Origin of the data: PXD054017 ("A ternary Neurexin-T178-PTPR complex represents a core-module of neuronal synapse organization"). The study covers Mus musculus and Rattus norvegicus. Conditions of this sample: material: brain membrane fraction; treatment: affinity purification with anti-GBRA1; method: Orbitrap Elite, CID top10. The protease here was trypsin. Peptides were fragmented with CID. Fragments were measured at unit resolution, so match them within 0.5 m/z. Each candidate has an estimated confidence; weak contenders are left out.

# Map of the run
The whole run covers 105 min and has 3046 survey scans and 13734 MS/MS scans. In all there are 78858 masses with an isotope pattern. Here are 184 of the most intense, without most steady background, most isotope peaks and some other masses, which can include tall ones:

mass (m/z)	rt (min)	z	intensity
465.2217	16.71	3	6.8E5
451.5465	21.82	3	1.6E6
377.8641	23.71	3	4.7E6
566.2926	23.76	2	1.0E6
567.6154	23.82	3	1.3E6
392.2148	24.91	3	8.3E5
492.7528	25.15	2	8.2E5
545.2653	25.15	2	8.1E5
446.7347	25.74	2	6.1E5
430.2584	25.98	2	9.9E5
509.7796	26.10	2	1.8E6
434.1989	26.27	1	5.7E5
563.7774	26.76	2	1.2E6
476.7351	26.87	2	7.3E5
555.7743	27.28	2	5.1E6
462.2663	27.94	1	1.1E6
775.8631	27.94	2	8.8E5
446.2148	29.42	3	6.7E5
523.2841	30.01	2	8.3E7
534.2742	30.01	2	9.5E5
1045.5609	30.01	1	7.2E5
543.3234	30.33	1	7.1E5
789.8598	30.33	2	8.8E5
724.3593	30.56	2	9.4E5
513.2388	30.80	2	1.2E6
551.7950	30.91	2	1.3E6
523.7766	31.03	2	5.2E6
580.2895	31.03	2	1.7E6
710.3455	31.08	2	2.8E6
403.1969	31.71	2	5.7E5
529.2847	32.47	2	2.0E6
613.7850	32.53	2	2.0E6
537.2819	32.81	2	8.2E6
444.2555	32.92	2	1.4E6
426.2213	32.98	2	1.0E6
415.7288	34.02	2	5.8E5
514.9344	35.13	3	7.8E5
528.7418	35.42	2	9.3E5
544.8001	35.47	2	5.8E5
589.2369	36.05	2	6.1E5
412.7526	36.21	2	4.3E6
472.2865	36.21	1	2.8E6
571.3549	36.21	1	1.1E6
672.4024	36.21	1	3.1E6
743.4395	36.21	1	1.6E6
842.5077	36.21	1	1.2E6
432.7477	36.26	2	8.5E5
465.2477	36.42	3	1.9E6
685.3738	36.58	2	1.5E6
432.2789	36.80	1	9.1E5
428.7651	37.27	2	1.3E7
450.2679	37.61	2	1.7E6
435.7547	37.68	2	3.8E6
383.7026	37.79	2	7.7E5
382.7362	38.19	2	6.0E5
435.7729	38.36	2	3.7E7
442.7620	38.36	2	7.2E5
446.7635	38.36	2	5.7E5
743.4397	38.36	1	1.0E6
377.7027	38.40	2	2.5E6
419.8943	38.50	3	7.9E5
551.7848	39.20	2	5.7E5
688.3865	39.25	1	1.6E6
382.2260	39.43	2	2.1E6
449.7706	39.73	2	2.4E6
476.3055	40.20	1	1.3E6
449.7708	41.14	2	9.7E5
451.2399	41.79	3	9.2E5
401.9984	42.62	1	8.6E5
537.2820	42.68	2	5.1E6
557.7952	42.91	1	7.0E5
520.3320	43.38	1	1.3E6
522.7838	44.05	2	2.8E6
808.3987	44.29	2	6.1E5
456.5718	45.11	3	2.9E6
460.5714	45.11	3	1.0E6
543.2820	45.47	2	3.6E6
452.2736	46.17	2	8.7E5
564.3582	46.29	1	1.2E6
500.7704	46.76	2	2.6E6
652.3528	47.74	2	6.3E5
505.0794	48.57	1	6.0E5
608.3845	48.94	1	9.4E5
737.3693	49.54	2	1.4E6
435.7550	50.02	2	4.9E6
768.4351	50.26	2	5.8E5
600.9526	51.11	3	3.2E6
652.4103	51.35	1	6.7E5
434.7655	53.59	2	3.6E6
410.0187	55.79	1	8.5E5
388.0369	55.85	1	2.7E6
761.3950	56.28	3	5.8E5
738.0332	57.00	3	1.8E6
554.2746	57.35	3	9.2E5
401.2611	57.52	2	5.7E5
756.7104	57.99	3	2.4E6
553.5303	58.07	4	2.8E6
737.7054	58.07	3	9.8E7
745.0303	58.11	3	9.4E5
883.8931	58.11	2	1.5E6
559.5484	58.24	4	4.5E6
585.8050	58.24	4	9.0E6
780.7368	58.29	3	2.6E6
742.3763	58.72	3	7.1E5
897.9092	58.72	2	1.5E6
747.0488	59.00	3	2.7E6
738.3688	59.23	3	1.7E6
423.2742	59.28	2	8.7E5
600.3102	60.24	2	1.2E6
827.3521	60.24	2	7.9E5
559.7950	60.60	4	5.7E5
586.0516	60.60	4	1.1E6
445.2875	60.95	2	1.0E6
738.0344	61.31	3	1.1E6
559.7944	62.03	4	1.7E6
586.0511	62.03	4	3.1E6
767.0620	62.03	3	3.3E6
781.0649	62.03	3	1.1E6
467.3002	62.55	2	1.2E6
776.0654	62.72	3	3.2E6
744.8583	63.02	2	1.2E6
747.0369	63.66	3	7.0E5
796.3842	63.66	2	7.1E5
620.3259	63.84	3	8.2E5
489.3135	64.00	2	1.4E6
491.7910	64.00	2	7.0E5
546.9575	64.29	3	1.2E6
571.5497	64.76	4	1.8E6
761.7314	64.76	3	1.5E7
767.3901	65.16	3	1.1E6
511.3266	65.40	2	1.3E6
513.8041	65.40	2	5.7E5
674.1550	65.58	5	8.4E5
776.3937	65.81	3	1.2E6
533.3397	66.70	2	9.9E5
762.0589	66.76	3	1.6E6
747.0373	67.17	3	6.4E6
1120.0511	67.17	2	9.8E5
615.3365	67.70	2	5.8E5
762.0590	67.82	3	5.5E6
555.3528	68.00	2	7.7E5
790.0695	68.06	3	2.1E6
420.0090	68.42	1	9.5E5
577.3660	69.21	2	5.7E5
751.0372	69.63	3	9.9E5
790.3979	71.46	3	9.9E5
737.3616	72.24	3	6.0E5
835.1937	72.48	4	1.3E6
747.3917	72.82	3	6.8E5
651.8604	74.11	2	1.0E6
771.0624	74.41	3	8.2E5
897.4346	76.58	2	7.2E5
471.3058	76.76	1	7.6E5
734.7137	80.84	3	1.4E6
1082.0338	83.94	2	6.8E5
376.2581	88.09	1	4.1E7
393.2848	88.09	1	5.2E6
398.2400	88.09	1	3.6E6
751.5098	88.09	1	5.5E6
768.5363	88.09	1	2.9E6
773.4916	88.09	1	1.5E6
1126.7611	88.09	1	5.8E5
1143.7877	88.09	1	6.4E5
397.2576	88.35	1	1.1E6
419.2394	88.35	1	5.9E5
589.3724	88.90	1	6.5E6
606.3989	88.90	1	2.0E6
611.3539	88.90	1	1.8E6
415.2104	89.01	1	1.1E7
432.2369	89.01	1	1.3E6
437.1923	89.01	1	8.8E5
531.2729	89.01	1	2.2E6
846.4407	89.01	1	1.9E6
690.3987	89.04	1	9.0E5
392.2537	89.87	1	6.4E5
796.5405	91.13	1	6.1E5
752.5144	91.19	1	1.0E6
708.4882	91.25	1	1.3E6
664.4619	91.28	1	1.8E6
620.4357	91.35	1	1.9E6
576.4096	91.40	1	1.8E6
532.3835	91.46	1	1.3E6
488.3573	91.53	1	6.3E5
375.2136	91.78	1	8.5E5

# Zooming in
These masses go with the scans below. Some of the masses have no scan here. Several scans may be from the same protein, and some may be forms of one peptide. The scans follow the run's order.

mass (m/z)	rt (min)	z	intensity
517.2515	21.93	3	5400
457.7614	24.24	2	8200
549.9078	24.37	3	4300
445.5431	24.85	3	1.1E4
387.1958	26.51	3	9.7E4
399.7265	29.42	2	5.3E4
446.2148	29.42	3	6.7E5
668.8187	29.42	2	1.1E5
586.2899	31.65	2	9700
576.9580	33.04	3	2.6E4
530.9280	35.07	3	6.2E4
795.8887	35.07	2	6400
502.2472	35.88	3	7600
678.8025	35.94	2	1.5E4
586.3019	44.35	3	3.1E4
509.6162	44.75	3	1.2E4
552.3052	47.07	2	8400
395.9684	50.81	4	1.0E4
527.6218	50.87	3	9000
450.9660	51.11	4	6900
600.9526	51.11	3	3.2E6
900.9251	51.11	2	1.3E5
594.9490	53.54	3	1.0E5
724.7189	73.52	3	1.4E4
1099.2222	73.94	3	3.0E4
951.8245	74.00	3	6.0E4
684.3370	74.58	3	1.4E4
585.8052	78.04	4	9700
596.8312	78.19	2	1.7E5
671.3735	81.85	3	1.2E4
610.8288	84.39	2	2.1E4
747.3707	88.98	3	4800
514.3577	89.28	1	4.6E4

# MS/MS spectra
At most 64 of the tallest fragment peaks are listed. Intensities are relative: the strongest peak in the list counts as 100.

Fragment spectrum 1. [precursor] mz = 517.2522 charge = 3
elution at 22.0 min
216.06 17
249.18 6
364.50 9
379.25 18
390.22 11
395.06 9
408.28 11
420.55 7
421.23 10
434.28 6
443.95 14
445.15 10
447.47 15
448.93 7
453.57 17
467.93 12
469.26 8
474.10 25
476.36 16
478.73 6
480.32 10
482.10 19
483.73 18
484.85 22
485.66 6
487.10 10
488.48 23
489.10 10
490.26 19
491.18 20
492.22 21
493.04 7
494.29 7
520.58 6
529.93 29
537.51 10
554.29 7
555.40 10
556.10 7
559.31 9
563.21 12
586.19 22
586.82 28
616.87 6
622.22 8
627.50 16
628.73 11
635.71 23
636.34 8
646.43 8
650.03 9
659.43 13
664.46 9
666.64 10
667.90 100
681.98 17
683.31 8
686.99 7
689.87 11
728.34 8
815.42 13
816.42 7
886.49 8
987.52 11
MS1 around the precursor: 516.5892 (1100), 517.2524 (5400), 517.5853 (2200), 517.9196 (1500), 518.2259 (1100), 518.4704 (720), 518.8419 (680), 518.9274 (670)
Ions assigned: b2 (216.06); b3 (379.25); y7 2+ (408.28); y8 2+ (443.95); y4 (480.32); y13 3+ (488.48); b4 (492.22); b4 M+1 (493.04); y9 2+ (494.29); y10 2+ (529.93); b5 (563.21); y11 2+ (586.19); a6 (636.34); b6-H2O (646.43); b6 (664.46); y12 2+ (667.90); y6 (728.34); y7 (815.42); y7 M+1 (816.42); y8 (886.49); y9 (987.52)
Candidates:
- SKYLATASTM(+15.99)D(-18.01)HAR | 0.80
- SKYLATAST(-18.01)M(+15.99)DHAR | 0.05
Too few site-determining ions to place the modification firmly.
From: Isoform 4 of Myelin basic protein (Mbp, P04370-4) (or a close relative)

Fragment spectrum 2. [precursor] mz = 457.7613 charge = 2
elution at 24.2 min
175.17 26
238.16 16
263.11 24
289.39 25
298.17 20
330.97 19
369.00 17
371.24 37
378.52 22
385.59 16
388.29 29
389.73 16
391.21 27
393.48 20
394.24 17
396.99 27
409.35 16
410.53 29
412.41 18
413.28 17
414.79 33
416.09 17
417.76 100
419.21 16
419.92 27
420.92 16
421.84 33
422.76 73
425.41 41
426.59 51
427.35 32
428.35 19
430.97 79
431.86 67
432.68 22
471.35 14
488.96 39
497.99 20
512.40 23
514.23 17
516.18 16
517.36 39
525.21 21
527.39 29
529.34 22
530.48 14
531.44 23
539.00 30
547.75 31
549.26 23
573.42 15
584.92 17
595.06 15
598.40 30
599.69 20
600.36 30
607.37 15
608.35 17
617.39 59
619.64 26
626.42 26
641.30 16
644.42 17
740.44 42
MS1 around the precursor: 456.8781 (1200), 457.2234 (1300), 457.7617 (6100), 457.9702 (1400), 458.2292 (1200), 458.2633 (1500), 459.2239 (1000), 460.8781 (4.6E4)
Ions assigned: y1 (175.17); b2 (298.17); y3 (388.29); b3-NH3 (409.35); y4-H2O (471.35); b4 (527.39); y5-NH3 (600.36); y5 (617.39); b5 (626.42); b6 (740.44)
Candidates:
- (+27.99)-IRQTVNR | 0.85
From: Transcriptional regulator protein Pur-beta (Purb, O35295) (or a close relative)

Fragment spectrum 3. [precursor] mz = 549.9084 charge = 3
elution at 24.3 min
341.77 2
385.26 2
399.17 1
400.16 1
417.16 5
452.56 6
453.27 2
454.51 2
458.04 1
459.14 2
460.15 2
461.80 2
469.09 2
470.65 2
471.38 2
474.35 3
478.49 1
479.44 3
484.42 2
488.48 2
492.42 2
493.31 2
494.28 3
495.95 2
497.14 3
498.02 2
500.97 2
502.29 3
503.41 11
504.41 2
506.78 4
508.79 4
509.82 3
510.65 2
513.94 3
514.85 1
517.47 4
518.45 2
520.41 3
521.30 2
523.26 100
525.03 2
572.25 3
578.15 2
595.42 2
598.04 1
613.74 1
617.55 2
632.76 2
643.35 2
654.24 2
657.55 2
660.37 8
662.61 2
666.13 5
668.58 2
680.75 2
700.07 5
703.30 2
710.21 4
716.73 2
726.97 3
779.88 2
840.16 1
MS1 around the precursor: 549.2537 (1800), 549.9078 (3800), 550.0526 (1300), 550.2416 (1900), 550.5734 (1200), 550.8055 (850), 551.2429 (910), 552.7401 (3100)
Ions assigned: y7 2+ (417.16); b3 (459.14); b4-H3PO4 (474.35); b9 2+ (502.29); y9 2+ (503.41); b4 (572.25); y11 2+ (595.42)
Candidates:
- S(+79.97)KYLATASTM(+15.99)DHAR | 0.50
- SKY(+79.97)LATASTM(+15.99)DHAR | 0.50
Too few site-determining ions to place the modification firmly.
From: Isoform 4 of Myelin basic protein (Mbp, P04370-4) (or a close relative)

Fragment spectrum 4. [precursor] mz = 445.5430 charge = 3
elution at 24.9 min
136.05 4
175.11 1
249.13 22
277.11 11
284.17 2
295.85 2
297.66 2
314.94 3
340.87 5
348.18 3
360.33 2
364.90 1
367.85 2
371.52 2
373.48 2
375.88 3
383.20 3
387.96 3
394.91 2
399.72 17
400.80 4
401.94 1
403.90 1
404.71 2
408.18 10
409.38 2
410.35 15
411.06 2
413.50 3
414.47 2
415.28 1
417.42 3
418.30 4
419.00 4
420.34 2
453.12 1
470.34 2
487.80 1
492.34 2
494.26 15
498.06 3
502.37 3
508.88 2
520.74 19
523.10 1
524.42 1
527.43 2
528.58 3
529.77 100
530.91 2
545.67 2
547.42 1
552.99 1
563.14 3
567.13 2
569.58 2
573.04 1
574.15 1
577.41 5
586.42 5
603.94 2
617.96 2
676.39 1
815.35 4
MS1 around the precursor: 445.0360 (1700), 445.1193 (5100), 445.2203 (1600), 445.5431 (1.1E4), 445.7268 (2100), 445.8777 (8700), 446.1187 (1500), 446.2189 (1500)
Ions assigned: nothing assigned
Candidates: none found

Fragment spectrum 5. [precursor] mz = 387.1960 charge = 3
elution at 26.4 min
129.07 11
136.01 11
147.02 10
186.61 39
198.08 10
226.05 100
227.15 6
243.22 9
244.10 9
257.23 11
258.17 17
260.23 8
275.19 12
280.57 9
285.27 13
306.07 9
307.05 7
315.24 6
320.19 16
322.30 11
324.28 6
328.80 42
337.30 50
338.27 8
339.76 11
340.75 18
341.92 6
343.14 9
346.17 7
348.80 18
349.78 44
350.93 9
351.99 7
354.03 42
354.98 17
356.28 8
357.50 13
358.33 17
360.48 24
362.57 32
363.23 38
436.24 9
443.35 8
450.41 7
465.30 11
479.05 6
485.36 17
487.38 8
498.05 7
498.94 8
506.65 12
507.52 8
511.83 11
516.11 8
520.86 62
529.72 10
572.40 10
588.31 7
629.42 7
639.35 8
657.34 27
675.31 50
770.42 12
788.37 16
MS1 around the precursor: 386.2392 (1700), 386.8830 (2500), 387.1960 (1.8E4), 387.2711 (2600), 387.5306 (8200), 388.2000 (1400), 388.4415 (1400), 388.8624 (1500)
Ions assigned: immonium Y (136.01); y1 (147.02); y3 2+ (186.61); y4 2+ (243.22); y2-H2O or b4-H2O 2+ (257.23); y2-NH3 (258.17); y2 (275.19); y6 2+ (315.24); b8 2+ (443.35); y8 2+ (465.30); y4 (485.36); y9 2+ (529.72); y5 (572.40); b5 (588.31); y6 (629.42); b6 (675.31); b7 (788.37)
Candidates:
- TT(+27.99)HYGSLPQK | 0.30
- (+27.99)-TTHYGSLPQK | 0.30
- T(+27.99)THYGSLPQK | 0.15
- TTHYGS(+27.99)LPQK | 0.05
Too few site-determining ions to place the modification firmly.
From: Isoform 4 of Myelin basic protein (Mbp, P04370-4) (or a close relative)

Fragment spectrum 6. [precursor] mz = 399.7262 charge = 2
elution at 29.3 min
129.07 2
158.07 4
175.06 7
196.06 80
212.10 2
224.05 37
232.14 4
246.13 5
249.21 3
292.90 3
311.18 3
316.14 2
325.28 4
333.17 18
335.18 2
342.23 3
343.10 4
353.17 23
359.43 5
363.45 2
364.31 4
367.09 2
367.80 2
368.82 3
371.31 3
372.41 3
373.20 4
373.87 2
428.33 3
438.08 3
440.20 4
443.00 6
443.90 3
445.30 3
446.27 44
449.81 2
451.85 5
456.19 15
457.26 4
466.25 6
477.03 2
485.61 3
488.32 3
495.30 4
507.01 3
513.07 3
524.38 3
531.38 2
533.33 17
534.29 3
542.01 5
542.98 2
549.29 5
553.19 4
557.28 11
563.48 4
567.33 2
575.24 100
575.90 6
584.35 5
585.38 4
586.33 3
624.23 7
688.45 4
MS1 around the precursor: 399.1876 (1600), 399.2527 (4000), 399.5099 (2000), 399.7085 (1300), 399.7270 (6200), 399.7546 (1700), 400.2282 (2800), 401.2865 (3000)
Ions assigned: y1-NH3 (158.07); y1 (175.06); y4 2+ (224.05); y2 (246.13); y3-NH3 (316.14); y3 (333.17); b4-H2O (335.18); b4 (353.17); y4 (446.27); b5 (466.25); b6 (553.19); b7 (624.23)
Candidates:
- GPTPISAR | 0.98
From: Protein CBFA2T3 (Cbfa2t3, O54972)

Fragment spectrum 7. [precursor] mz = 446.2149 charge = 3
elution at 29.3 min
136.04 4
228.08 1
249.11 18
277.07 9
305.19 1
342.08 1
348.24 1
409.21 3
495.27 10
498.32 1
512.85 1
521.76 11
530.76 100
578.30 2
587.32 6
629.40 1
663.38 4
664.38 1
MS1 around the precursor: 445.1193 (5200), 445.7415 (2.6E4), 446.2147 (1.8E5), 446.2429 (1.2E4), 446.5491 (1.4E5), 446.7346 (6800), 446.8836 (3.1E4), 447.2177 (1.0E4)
Ions assigned: a2 (249.11); b2 (277.07); y7 2+ (409.21); y9 2+ (495.27); y10-H2O 2+ (521.76); y10 2+ (530.76); y11 2+ (587.32)
Candidates:
- YLATASTMDHAR | 0.99
From: Isoform 4 of Myelin basic protein (Mbp, P04370-4) (or a close relative)

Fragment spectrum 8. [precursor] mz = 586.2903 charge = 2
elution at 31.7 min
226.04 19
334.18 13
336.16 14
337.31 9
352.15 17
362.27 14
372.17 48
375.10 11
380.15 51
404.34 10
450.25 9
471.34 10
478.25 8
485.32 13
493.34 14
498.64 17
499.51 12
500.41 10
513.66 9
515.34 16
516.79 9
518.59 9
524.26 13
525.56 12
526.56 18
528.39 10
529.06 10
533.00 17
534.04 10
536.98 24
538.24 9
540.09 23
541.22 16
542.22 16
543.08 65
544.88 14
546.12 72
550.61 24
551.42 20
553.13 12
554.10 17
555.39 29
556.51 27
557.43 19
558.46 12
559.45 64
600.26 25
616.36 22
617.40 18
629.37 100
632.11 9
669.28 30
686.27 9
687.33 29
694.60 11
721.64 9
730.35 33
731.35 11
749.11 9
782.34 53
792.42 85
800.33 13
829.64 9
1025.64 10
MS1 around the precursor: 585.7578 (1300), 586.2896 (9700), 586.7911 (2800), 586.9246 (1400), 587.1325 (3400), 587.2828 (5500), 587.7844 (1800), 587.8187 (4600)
Ions assigned: nothing assigned
Candidates: none found

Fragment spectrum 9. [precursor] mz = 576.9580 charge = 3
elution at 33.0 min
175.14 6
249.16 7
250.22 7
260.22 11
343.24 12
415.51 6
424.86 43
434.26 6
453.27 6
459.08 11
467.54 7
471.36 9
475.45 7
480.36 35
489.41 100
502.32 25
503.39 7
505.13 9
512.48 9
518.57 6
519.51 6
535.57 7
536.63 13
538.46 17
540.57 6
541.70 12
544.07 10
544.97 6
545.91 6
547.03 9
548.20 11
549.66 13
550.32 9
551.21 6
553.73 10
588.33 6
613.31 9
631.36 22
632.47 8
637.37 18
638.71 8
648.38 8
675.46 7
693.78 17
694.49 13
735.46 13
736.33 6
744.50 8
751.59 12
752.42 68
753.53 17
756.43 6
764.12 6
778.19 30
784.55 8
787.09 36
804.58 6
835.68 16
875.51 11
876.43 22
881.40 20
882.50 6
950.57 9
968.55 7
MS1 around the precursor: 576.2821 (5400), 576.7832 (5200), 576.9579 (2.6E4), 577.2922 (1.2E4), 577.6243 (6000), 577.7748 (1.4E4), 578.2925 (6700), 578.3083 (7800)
Ions assigned: y1 (175.14); y4 2+ (260.22); y7 2+ (424.86); b4 (453.27); y8-H2O 2+ (480.36); y8 2+ (489.41); y4-NH3 (502.32); y4-NH3 M+1 (503.39); b10 2+ (541.70); y9 2+ (547.03); y5-NH3 (631.36); y5-NH3 M+1 (632.47); b6 (637.37); y11 2+ (638.71); y5 (648.38); y6-NH3 (744.50); y13 2+ (751.59); b7 (752.42); b7 M+1 (753.53); b14 2+ or y14-H2O 2+ (778.19); y14 2+ (787.09); b8 (881.40); b8 M+1 (882.50); b9 (968.55)
Candidates:
- RAD(-18.01)QLADESLESTRR | 0.35
- RADQLAD(-18.01)ESLESTRR | 0.10
Too few site-determining ions to place the modification firmly.
From: Synaptosomal-associated protein 25 (Snap25, P60879), if the peptide is right

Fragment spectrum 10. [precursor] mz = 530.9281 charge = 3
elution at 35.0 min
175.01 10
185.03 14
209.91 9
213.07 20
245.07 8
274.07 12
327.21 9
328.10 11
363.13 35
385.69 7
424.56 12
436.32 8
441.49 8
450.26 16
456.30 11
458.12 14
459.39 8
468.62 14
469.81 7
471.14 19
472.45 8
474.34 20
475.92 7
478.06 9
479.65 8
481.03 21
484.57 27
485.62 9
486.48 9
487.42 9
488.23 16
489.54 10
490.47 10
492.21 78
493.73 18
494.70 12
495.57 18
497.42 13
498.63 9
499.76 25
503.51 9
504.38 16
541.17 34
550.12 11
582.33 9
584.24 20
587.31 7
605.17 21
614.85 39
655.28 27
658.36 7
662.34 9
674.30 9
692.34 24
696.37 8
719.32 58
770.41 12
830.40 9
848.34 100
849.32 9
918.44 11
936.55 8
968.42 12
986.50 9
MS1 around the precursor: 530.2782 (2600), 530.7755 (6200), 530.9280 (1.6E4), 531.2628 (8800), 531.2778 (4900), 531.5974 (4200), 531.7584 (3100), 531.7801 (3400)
Ions assigned: y1 (175.01); b6 2+ (328.10); y3 (363.13); b7 2+ (385.69); b8 2+ (450.26); y8 2+ (468.62); b4 (471.14); y4 (492.21); b9 2+ (493.73); y9 2+ (504.38); b10-H2O 2+ (541.17); b10 2+ (550.12); b5 (584.24); y5-H2O (587.31); y5 (605.17); b11 2+ (614.85); b6 (655.28); b12 2+ (658.36); y6-H2O (674.30); y6 (692.34); b7 (770.41); y8 (936.55); b9-H2O (968.42); b9 (986.50)
Candidates:
- RADQLADESLESTR | 0.99
From: Synaptosomal-associated protein 25 (Snap25, P60879)

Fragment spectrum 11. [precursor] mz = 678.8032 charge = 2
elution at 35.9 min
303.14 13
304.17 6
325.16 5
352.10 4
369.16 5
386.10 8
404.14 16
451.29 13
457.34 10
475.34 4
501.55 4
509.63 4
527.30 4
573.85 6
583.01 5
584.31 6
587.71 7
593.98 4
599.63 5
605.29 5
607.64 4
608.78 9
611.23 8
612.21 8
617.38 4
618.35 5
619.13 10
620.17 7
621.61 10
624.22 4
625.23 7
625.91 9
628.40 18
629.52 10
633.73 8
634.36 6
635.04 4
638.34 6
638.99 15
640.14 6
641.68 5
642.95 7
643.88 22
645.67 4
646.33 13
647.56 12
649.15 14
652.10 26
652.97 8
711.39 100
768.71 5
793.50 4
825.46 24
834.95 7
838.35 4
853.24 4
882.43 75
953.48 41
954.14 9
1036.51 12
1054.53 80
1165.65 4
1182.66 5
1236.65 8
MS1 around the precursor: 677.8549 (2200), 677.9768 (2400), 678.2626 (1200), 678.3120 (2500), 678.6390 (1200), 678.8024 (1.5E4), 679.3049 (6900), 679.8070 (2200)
Ions assigned: b2 (303.14); y2 (304.17); b3-H2O (386.10); b3 (404.14); y3 (451.29); b4-H2O (457.34); b4 (475.34); a6 (618.35); b6-H2O (628.40); b6-H2O M+1 (629.52); b6 (646.33); y5 (711.39); y6 (825.46); y7 (882.43); y8 (953.48); y9-H2O or b9-NH3 (1036.51); y9 (1054.53)
Candidates:
- C(+71.04)QTAGNPYFER | 0.70
From: Dolichol kinase (Dolk, Q8R2Y3), if the peptide is right

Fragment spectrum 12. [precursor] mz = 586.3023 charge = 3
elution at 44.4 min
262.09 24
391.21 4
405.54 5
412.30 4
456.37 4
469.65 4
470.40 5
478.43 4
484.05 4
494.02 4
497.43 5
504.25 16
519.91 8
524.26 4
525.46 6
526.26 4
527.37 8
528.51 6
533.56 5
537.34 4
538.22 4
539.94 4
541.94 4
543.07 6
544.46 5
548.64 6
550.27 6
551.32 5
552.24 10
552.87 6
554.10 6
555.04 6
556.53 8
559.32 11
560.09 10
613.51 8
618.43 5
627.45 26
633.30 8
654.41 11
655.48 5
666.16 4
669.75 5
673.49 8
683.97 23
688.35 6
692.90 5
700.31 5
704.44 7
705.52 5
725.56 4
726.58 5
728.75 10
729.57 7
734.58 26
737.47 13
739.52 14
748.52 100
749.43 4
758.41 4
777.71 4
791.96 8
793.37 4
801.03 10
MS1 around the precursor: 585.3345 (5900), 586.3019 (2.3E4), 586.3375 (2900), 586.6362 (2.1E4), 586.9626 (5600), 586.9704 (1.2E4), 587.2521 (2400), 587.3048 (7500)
Ions assigned: y2 (262.09); y3 (391.21); b3 (412.30); y4 (504.25); b8 2+ (527.37); y9 2+ (552.24); b10 2+ (627.45); y5 (633.30); b5 (654.41); b5 M+1 (655.48); b11 2+ (683.97); y12 2+ (737.47); b12-H2O 2+ (739.52); b12 2+ (748.52); b6-NH3 (793.37)
Candidates:
- (+27.99)-VRQLERENAELESR | 0.85

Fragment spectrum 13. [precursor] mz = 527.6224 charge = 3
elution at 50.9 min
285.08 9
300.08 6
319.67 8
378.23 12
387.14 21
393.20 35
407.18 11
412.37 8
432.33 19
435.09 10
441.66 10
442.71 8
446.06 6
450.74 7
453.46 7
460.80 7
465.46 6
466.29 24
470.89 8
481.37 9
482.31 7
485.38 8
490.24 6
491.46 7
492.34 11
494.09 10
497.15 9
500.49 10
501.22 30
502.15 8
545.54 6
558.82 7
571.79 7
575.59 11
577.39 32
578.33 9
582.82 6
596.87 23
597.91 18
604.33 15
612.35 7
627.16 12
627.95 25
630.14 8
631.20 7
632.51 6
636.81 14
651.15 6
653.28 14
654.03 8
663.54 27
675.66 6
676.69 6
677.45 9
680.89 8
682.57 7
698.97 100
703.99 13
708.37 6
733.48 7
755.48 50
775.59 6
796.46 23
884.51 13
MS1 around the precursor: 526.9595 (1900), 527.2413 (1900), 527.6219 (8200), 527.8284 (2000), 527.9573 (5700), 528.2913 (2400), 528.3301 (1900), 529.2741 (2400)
Ions assigned: y3 (387.14); y7 2+ (450.74); y4 (501.22); y4 M+1 (502.15); y10 2+ (627.95); y11 2+ (663.54); y12 2+ (698.97); b13 2+ (703.99); y13 2+ (755.48); b8 (796.46)
Candidates:
- ALAALKIDFHNPDR | 0.99
From: Guanine nucleotide-binding protein G(z) subunit alpha (Gnaz, O70443)

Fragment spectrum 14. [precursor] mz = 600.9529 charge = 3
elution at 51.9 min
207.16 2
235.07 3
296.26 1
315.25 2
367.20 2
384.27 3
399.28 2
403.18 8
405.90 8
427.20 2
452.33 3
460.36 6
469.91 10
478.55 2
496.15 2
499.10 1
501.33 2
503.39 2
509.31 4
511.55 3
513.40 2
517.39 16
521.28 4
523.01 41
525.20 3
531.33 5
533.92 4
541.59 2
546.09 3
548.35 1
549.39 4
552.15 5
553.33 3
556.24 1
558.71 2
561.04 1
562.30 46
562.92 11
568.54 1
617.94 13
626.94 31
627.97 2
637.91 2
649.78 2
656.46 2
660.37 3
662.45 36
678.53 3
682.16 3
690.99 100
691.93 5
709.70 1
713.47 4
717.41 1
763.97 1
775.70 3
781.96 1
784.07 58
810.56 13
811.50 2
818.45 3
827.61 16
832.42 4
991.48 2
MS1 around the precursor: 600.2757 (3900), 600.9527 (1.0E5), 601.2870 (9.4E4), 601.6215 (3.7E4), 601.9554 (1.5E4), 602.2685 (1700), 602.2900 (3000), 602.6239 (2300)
Ions assigned: a2 (207.16); b2 (235.07); y8 2+ (405.90); y4 (452.33); y9 2+ (469.91); y5 (509.31); y15-H2O 3+ or y15-NH3 3+ (517.39); y15 3+ (523.01); b5-H2O (531.33); y10 2+ (533.92); b5 (549.39); y11 2+ (562.30); y12-H2O 2+ (617.94); y12 2+ (626.94); y6 (656.46); b6-H2O (660.37); y13 2+ (662.45); b6 (678.53); y14 2+ (690.99); y7 (713.47); y15 2+ (784.07); y8 (810.56); y8 M+1 (811.50); y16 2+ (827.61)
Candidates:
- FSWGAEGQKPGFGYGGR | 0.99
From: Isoform 4 of Myelin basic protein (Mbp, P04370-4) (or a close relative)

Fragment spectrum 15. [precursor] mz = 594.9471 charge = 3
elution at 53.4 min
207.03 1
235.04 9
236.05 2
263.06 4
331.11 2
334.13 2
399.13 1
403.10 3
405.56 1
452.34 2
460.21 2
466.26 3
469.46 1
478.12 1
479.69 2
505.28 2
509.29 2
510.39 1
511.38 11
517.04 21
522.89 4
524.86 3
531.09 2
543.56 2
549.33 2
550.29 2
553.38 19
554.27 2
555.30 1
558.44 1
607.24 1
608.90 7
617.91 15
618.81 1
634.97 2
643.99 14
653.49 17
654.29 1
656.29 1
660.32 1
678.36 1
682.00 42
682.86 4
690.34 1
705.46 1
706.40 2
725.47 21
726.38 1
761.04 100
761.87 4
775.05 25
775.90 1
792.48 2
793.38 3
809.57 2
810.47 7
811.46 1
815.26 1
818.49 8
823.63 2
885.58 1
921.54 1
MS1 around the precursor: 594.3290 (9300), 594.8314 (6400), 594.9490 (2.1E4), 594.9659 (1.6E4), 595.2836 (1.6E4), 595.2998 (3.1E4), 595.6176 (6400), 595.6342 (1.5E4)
Ions assigned: b2 (235.04); b3-H2O (403.10); y4 (452.34); y15 3+ (517.04); y10-H2O 2+ (524.86); b5 (549.33); y12-H2O 2+ (608.90); y12 2+ (617.91); y13 2+ (653.49); y14 2+ (682.00); y15 2+ (775.05); y8-NH3 (793.38); y16-H2O 2+ (809.57); y8 (810.47); y8 M+1 (811.46); y16 2+ (818.49)
Candidates:
- FSWGAE(-18.01)GQKPGFGYGGR | 0.35
From: Isoform 4 of Myelin basic protein (Mbp, P04370-4) (or a close relative), if the peptide is right

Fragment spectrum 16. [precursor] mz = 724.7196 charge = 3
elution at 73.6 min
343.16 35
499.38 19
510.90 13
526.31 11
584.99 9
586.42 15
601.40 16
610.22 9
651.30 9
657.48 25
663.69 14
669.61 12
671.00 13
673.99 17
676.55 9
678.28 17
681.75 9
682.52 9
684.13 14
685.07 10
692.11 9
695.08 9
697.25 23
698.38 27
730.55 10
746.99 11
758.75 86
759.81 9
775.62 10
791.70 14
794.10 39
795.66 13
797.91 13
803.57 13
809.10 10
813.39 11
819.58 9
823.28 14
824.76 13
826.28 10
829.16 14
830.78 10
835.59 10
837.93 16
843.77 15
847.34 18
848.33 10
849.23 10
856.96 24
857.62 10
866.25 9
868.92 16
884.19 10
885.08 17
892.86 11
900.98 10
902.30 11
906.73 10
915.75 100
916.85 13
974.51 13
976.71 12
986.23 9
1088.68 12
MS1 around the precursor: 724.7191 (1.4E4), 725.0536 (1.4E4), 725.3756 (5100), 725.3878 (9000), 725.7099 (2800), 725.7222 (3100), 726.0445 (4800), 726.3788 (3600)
Ions assigned: y3 (343.16); y5 (499.38); y6 (586.42); b10 2+ (601.40); y7 (657.48); b13 2+ (758.75); b14 2+ (794.10); y15 2+ (824.76); b16 2+ (866.25); b17 2+ (915.75)
Candidates:
- (+27.99)-SSPKPWIYLTSNLASGVPAR | 0.20
- S(+27.99)SPKPWIYLTSNLASGVPAR | 0.05
- SS(+27.99)PKPWIYLTSNLASGVPAR | 0.05
Too few site-determining ions to place the modification firmly.
From: a variant or close relative of Immunoglobulin kappa variable 4-57 (Igkv4-57, A0A0A6YYE7), if the peptide is right

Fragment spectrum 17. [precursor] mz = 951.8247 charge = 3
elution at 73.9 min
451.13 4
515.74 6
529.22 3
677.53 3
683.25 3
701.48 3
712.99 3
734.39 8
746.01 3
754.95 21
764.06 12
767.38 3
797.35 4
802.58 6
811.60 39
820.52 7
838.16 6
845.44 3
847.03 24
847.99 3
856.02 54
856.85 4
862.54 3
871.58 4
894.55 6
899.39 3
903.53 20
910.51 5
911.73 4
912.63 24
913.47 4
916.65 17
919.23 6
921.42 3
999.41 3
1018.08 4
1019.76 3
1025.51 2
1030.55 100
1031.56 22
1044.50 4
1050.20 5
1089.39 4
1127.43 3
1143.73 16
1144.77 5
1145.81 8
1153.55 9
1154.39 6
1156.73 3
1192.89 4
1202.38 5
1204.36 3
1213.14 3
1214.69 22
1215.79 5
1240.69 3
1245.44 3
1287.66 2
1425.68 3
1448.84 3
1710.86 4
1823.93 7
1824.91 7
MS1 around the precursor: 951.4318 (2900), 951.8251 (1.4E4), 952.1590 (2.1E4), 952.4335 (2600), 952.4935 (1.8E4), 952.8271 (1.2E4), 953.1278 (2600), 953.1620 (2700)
Ions assigned: y3 (451.13); b8-H2O (529.22); y5 (677.53); b10-H2O (683.25); y6 (734.39); b19-H2O 2+ (754.95); b19 2+ (764.06); b20-H2O 2+ (811.60); b20 2+ (820.52); y7-NH3 (845.44); b21-H2O 2+ (847.03); b21 2+ (856.02); y7 (862.54); b22-H2O 2+ (903.53); b22 2+ (912.63); y8-NH3 (916.65); b14 (1025.51); y9 (1030.55); y9 M+1 (1031.56); y10 (1143.73); y10 M+1 (1144.77); b15 (1153.55); y11 (1214.69); y11 M+1 (1215.79); b16 (1240.69); b18 (1425.68); b21 (1710.86); b22 (1823.93); b22 M+1 (1824.91)
Candidates:
- GGGGFGGGPGPGGLQSGQTIALPAQGLIEFR | 0.90
From: Transcriptional regulator protein Pur-beta (Purb, O35295)

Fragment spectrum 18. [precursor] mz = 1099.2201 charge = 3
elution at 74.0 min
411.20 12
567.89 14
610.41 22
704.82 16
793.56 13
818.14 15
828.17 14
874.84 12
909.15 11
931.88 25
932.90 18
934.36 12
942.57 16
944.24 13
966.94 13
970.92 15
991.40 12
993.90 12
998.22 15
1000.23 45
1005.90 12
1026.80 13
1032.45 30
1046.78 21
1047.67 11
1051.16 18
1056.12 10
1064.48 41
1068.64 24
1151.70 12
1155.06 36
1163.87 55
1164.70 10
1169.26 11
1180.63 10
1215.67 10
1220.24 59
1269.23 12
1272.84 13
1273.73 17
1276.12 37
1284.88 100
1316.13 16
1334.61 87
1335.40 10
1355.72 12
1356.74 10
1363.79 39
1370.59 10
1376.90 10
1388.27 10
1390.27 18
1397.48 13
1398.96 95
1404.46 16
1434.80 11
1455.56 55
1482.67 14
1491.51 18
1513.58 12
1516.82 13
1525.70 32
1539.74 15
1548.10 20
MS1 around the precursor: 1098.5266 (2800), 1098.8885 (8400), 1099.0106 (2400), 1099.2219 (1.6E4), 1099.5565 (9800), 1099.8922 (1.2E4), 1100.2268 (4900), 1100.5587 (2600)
Ions assigned: b6-H2O (610.41); y14 2+ (818.14); y15 2+ (874.84); y16 2+ (931.88); b17 2+ (966.94); y25 3+ (970.92); y17 2+ (1000.23); y18 2+ (1064.48); y20 2+ or y10 (1163.87); y22 2+ (1284.88); y23 2+ (1334.61); y12 (1363.79); y24 2+ (1398.96); y25 2+ (1455.56); y26 2+ (1491.51); b27-H2O 2+ (1516.82); b27 2+ (1525.70)
Candidates:
- TVNALEVELQAQHN(+0.98)LRDSLENTLTETEAR | 0.40
- TVNALEVELQAQHNLRDSLEN(+0.98)TLTETEAR | 0.35
- TVNALEVELQAQ(+0.98)HNLRDSLENTLTETEAR | 0.10
Too few site-determining ions to place the modification firmly.

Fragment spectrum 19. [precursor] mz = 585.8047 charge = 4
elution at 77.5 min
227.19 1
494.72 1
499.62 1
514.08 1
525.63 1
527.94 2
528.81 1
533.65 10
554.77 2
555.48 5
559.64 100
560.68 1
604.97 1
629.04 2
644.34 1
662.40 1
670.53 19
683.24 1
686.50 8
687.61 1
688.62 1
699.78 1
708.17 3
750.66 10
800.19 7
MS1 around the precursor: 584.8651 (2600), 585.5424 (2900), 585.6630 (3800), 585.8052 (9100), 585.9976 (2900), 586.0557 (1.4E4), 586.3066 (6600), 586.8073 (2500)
Ions assigned: b9 2+ (533.65); b5 (555.48); y9 2+ (559.64); b6 (686.50); b6 M+1 (687.61)
Candidates:
- ALELQMENHREAHHRQLAR via the M+1 peak | 0.70
From: Kinesin heavy chain isoform 5A (Kif5a, P33175), if the peptide is right

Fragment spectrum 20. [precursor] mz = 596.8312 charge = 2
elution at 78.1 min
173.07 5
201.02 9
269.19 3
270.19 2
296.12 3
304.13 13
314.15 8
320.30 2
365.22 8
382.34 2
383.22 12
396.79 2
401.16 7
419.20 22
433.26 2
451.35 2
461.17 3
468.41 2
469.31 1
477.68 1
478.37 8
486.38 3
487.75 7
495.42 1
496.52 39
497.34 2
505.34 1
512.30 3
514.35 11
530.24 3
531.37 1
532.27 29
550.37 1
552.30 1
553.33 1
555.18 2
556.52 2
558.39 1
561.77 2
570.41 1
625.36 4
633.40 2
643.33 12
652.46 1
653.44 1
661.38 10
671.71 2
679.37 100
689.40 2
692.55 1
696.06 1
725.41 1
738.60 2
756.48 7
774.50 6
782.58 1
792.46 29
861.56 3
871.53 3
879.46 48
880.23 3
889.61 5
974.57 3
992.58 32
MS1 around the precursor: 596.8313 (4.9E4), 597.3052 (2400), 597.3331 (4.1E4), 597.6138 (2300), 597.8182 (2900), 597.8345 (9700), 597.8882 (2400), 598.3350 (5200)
Ions assigned: a2 (173.07); b2 (201.02); b3-H2O (296.12); y2 (304.13); b3 (314.15); b4-H2O (383.22); y6 2+ (396.79); y3 (419.20); a5 (486.38); y8-H2O 2+ (487.75); b5 (514.35); y4 (532.27); a6 (633.40); b6-H2O (643.33); b6 (661.38); y5 (679.37); b7-H2O (756.48); y6 (792.46); b8-H2O (871.53); y7 (879.46); b8 (889.61); y8-H2O (974.57); y8 (992.58)
Candidates:
- SLLSLFLDER | 0.99
From: Dolichol kinase (Dolk, Q8R2Y3)

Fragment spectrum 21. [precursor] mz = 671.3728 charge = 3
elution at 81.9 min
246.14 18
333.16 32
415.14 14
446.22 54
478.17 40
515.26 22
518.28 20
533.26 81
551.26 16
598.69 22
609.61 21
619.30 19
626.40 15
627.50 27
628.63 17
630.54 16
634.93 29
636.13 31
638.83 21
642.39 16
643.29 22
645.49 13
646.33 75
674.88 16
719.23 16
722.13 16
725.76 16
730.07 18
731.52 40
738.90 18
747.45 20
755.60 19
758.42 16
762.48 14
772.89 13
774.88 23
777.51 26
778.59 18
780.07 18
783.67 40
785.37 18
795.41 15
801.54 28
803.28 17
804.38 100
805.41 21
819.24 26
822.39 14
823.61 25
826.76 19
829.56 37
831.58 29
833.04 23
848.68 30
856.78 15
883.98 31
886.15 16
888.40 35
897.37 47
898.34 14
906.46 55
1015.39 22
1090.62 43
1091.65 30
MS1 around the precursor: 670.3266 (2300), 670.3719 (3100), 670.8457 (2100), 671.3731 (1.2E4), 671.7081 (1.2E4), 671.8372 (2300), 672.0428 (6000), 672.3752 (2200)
Ions assigned: y2 (246.14); y3 (333.16); y4 (446.22); y5-H2O (515.26); b5 (518.28); y5 (533.26); b6 (619.30); y6 (646.33); b13-H2O 2+ (674.88); b14-H2O 2+ (731.52); y7 (747.45); b15-H2O 2+ (774.88); b15 2+ (783.67); y15 2+ (804.38); b16-H2O 2+ (831.58); y16 2+ (833.04); b17 2+ (883.98); y17 2+ (906.46)
Candidates:
- TVFGITTVLTMTTLSISAR | 0.99
From: Gamma-aminobutyric acid receptor subunit alpha-4 (Gabra4, Q9D6F4) (or a close relative)

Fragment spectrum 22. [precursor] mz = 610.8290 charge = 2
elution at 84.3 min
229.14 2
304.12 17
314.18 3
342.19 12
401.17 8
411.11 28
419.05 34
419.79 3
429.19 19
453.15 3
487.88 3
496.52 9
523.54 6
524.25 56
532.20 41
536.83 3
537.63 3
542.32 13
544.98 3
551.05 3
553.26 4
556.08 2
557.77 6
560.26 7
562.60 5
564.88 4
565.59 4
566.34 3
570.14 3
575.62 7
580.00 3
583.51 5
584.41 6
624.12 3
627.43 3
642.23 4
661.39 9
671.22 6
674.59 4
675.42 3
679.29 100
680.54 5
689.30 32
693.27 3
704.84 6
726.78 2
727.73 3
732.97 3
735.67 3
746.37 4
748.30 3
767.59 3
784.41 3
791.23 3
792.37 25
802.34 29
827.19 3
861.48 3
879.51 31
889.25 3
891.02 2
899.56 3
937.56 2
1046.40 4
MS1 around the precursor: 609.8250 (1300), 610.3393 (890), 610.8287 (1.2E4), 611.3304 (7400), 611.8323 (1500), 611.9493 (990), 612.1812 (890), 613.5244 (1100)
Relative to scan 20, the neutral mass is about 28.00 Da heavier. Shared peaks include that scan's y2, y3, y4, y5, y6 and y7. Shifted by that mass: that scan's b2 to 229.14, b3 to 342.19, b5 to 542.32, b6 to 689.30.
Ions assigned: b2 (229.14); y2 (304.12); a3 (314.18); b3 (342.19); b4-H2O (411.11); y3 (419.05); b4 (429.19); y8 2+ (496.52); b5-H2O (524.25); y4 (532.20); b5 (542.32); y9 2+ (553.26); a6 (661.39); y5 (679.29); b6 (689.30); b7-H2O (784.41); y6 (792.37); b7 (802.34); y7-H2O (861.48); y7 (879.51); b9 (1046.40)
Candidates:
- (+27.99)-SLLSLFLDER | 0.90
From: Dolichol kinase (Dolk, Q8R2Y3)

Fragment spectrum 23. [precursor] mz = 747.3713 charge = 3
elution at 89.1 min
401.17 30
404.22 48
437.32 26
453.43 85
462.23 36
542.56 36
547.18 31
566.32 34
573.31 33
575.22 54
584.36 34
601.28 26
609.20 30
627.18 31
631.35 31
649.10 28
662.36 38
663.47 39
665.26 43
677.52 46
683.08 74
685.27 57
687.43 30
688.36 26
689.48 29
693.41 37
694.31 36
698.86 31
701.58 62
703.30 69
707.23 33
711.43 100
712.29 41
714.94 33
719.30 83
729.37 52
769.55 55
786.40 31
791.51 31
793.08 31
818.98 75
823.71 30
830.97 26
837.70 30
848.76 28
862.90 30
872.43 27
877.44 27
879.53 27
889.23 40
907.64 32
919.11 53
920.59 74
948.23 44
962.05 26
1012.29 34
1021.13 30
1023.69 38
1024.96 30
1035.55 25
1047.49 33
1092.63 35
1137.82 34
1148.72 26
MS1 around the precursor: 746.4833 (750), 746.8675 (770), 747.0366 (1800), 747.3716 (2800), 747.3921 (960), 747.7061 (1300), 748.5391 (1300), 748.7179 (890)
Ions assigned: y10 2+ (547.18); y11 2+ or b11 2+ (575.22); y5 (663.47); y7 (877.44); b20-H2O 2+ or b20-NH3 2+ (1024.96); y9 (1035.55); y10 (1092.63); b11 (1148.72)
Candidates:
- QDGMFDLVANGGASLTLVFER | 0.70
From: Teneurin-3 (Tenm3, Q9WTS6), if the peptide is right

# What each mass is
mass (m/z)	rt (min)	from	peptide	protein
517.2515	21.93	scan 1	SKYLATASTM(+15.99)D(-18.01)HAR (site uncertain)	Mbp (or a close relative)
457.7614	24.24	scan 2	(+27.99)-IRQTVNR	Purb (or a close relative)
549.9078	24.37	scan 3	S(+79.97)KYLATASTM(+15.99)DHAR (site uncertain)	Mbp (or a close relative)
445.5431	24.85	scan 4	unlabelled	-
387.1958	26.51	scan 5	TT(+27.99)HYGSLPQK (site uncertain)	Mbp (or a close relative)
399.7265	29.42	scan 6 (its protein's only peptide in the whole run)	GPTPISAR	Cbfa2t3 (rests on one peptide)
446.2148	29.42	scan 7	YLATASTMDHAR	Mbp (or a close relative)
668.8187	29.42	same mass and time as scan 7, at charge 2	YLATASTMDHAR	Mbp (or a close relative)
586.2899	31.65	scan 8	unlabelled	-
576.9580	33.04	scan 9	RAD(-18.01)QLADESLESTRR (only a guess)	Snap25, if the peptide is right
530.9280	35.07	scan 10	RADQLADESLESTR	Snap25
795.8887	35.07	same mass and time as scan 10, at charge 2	RADQLADESLESTR	Snap25
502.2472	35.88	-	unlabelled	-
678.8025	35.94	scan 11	C(+71.04)QTAGNPYFER (uncertain)	Dolk, if the peptide is right
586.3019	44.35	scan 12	(+27.99)-VRQLERENAELESR	-
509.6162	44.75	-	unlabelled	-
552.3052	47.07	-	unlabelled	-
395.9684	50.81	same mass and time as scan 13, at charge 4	ALAALKIDFHNPDR	Gnaz
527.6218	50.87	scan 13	ALAALKIDFHNPDR	Gnaz
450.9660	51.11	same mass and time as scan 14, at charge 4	FSWGAEGQKPGFGYGGR	Mbp (or a close relative)
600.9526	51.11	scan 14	FSWGAEGQKPGFGYGGR	Mbp (or a close relative)
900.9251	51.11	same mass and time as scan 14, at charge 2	FSWGAEGQKPGFGYGGR	Mbp (or a close relative)
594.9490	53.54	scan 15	FSWGAE(-18.01)GQKPGFGYGGR (only a guess)	Mbp (or a close relative), if the peptide is right
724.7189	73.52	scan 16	(+27.99)-SSPKPWIYLTSNLASGVPAR (only a guess)	a variant or close relative of Igkv4-57, if the peptide is right
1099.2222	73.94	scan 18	TVNALEVELQAQHN(+0.98)LRDSLENTLTETEAR (site uncertain)	-
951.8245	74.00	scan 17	GGGGFGGGPGPGGLQSGQTIALPAQGLIEFR	Purb
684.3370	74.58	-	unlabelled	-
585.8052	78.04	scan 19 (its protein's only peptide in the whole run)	ALELQMENHREAHHRQLAR via the M+1 peak (uncertain)	Kif5a, if the peptide is right (rests on one peptide)
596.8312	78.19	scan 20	SLLSLFLDER	Dolk
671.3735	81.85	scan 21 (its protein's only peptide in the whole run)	TVFGITTVLTMTTLSISAR	Gabra4 (or a close relative) (rests on one peptide)
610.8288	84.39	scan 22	(+27.99)-SLLSLFLDER	Dolk
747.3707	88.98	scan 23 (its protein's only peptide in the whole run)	QDGMFDLVANGGASLTLVFER (uncertain)	Tenm3, if the peptide is right (rests on one peptide)
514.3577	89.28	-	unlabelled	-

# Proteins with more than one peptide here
- Scans 1, 3, 5, 7 and 14: 4 peptides of Isoform 4 of Myelin basic protein (Mbp, P04370-4). These scans cover residues 11-24, 89-98 and 138-154 of its 195 residues. Each could also come from a close relative. Scan 15 may belong here too.
- Scans 2 and 17: 2 peptides of Transcriptional regulator protein Pur-beta (Purb, O35295). These scans cover residues 158-195 of its 324 residues. 1 of the peptides could also come from a close relative.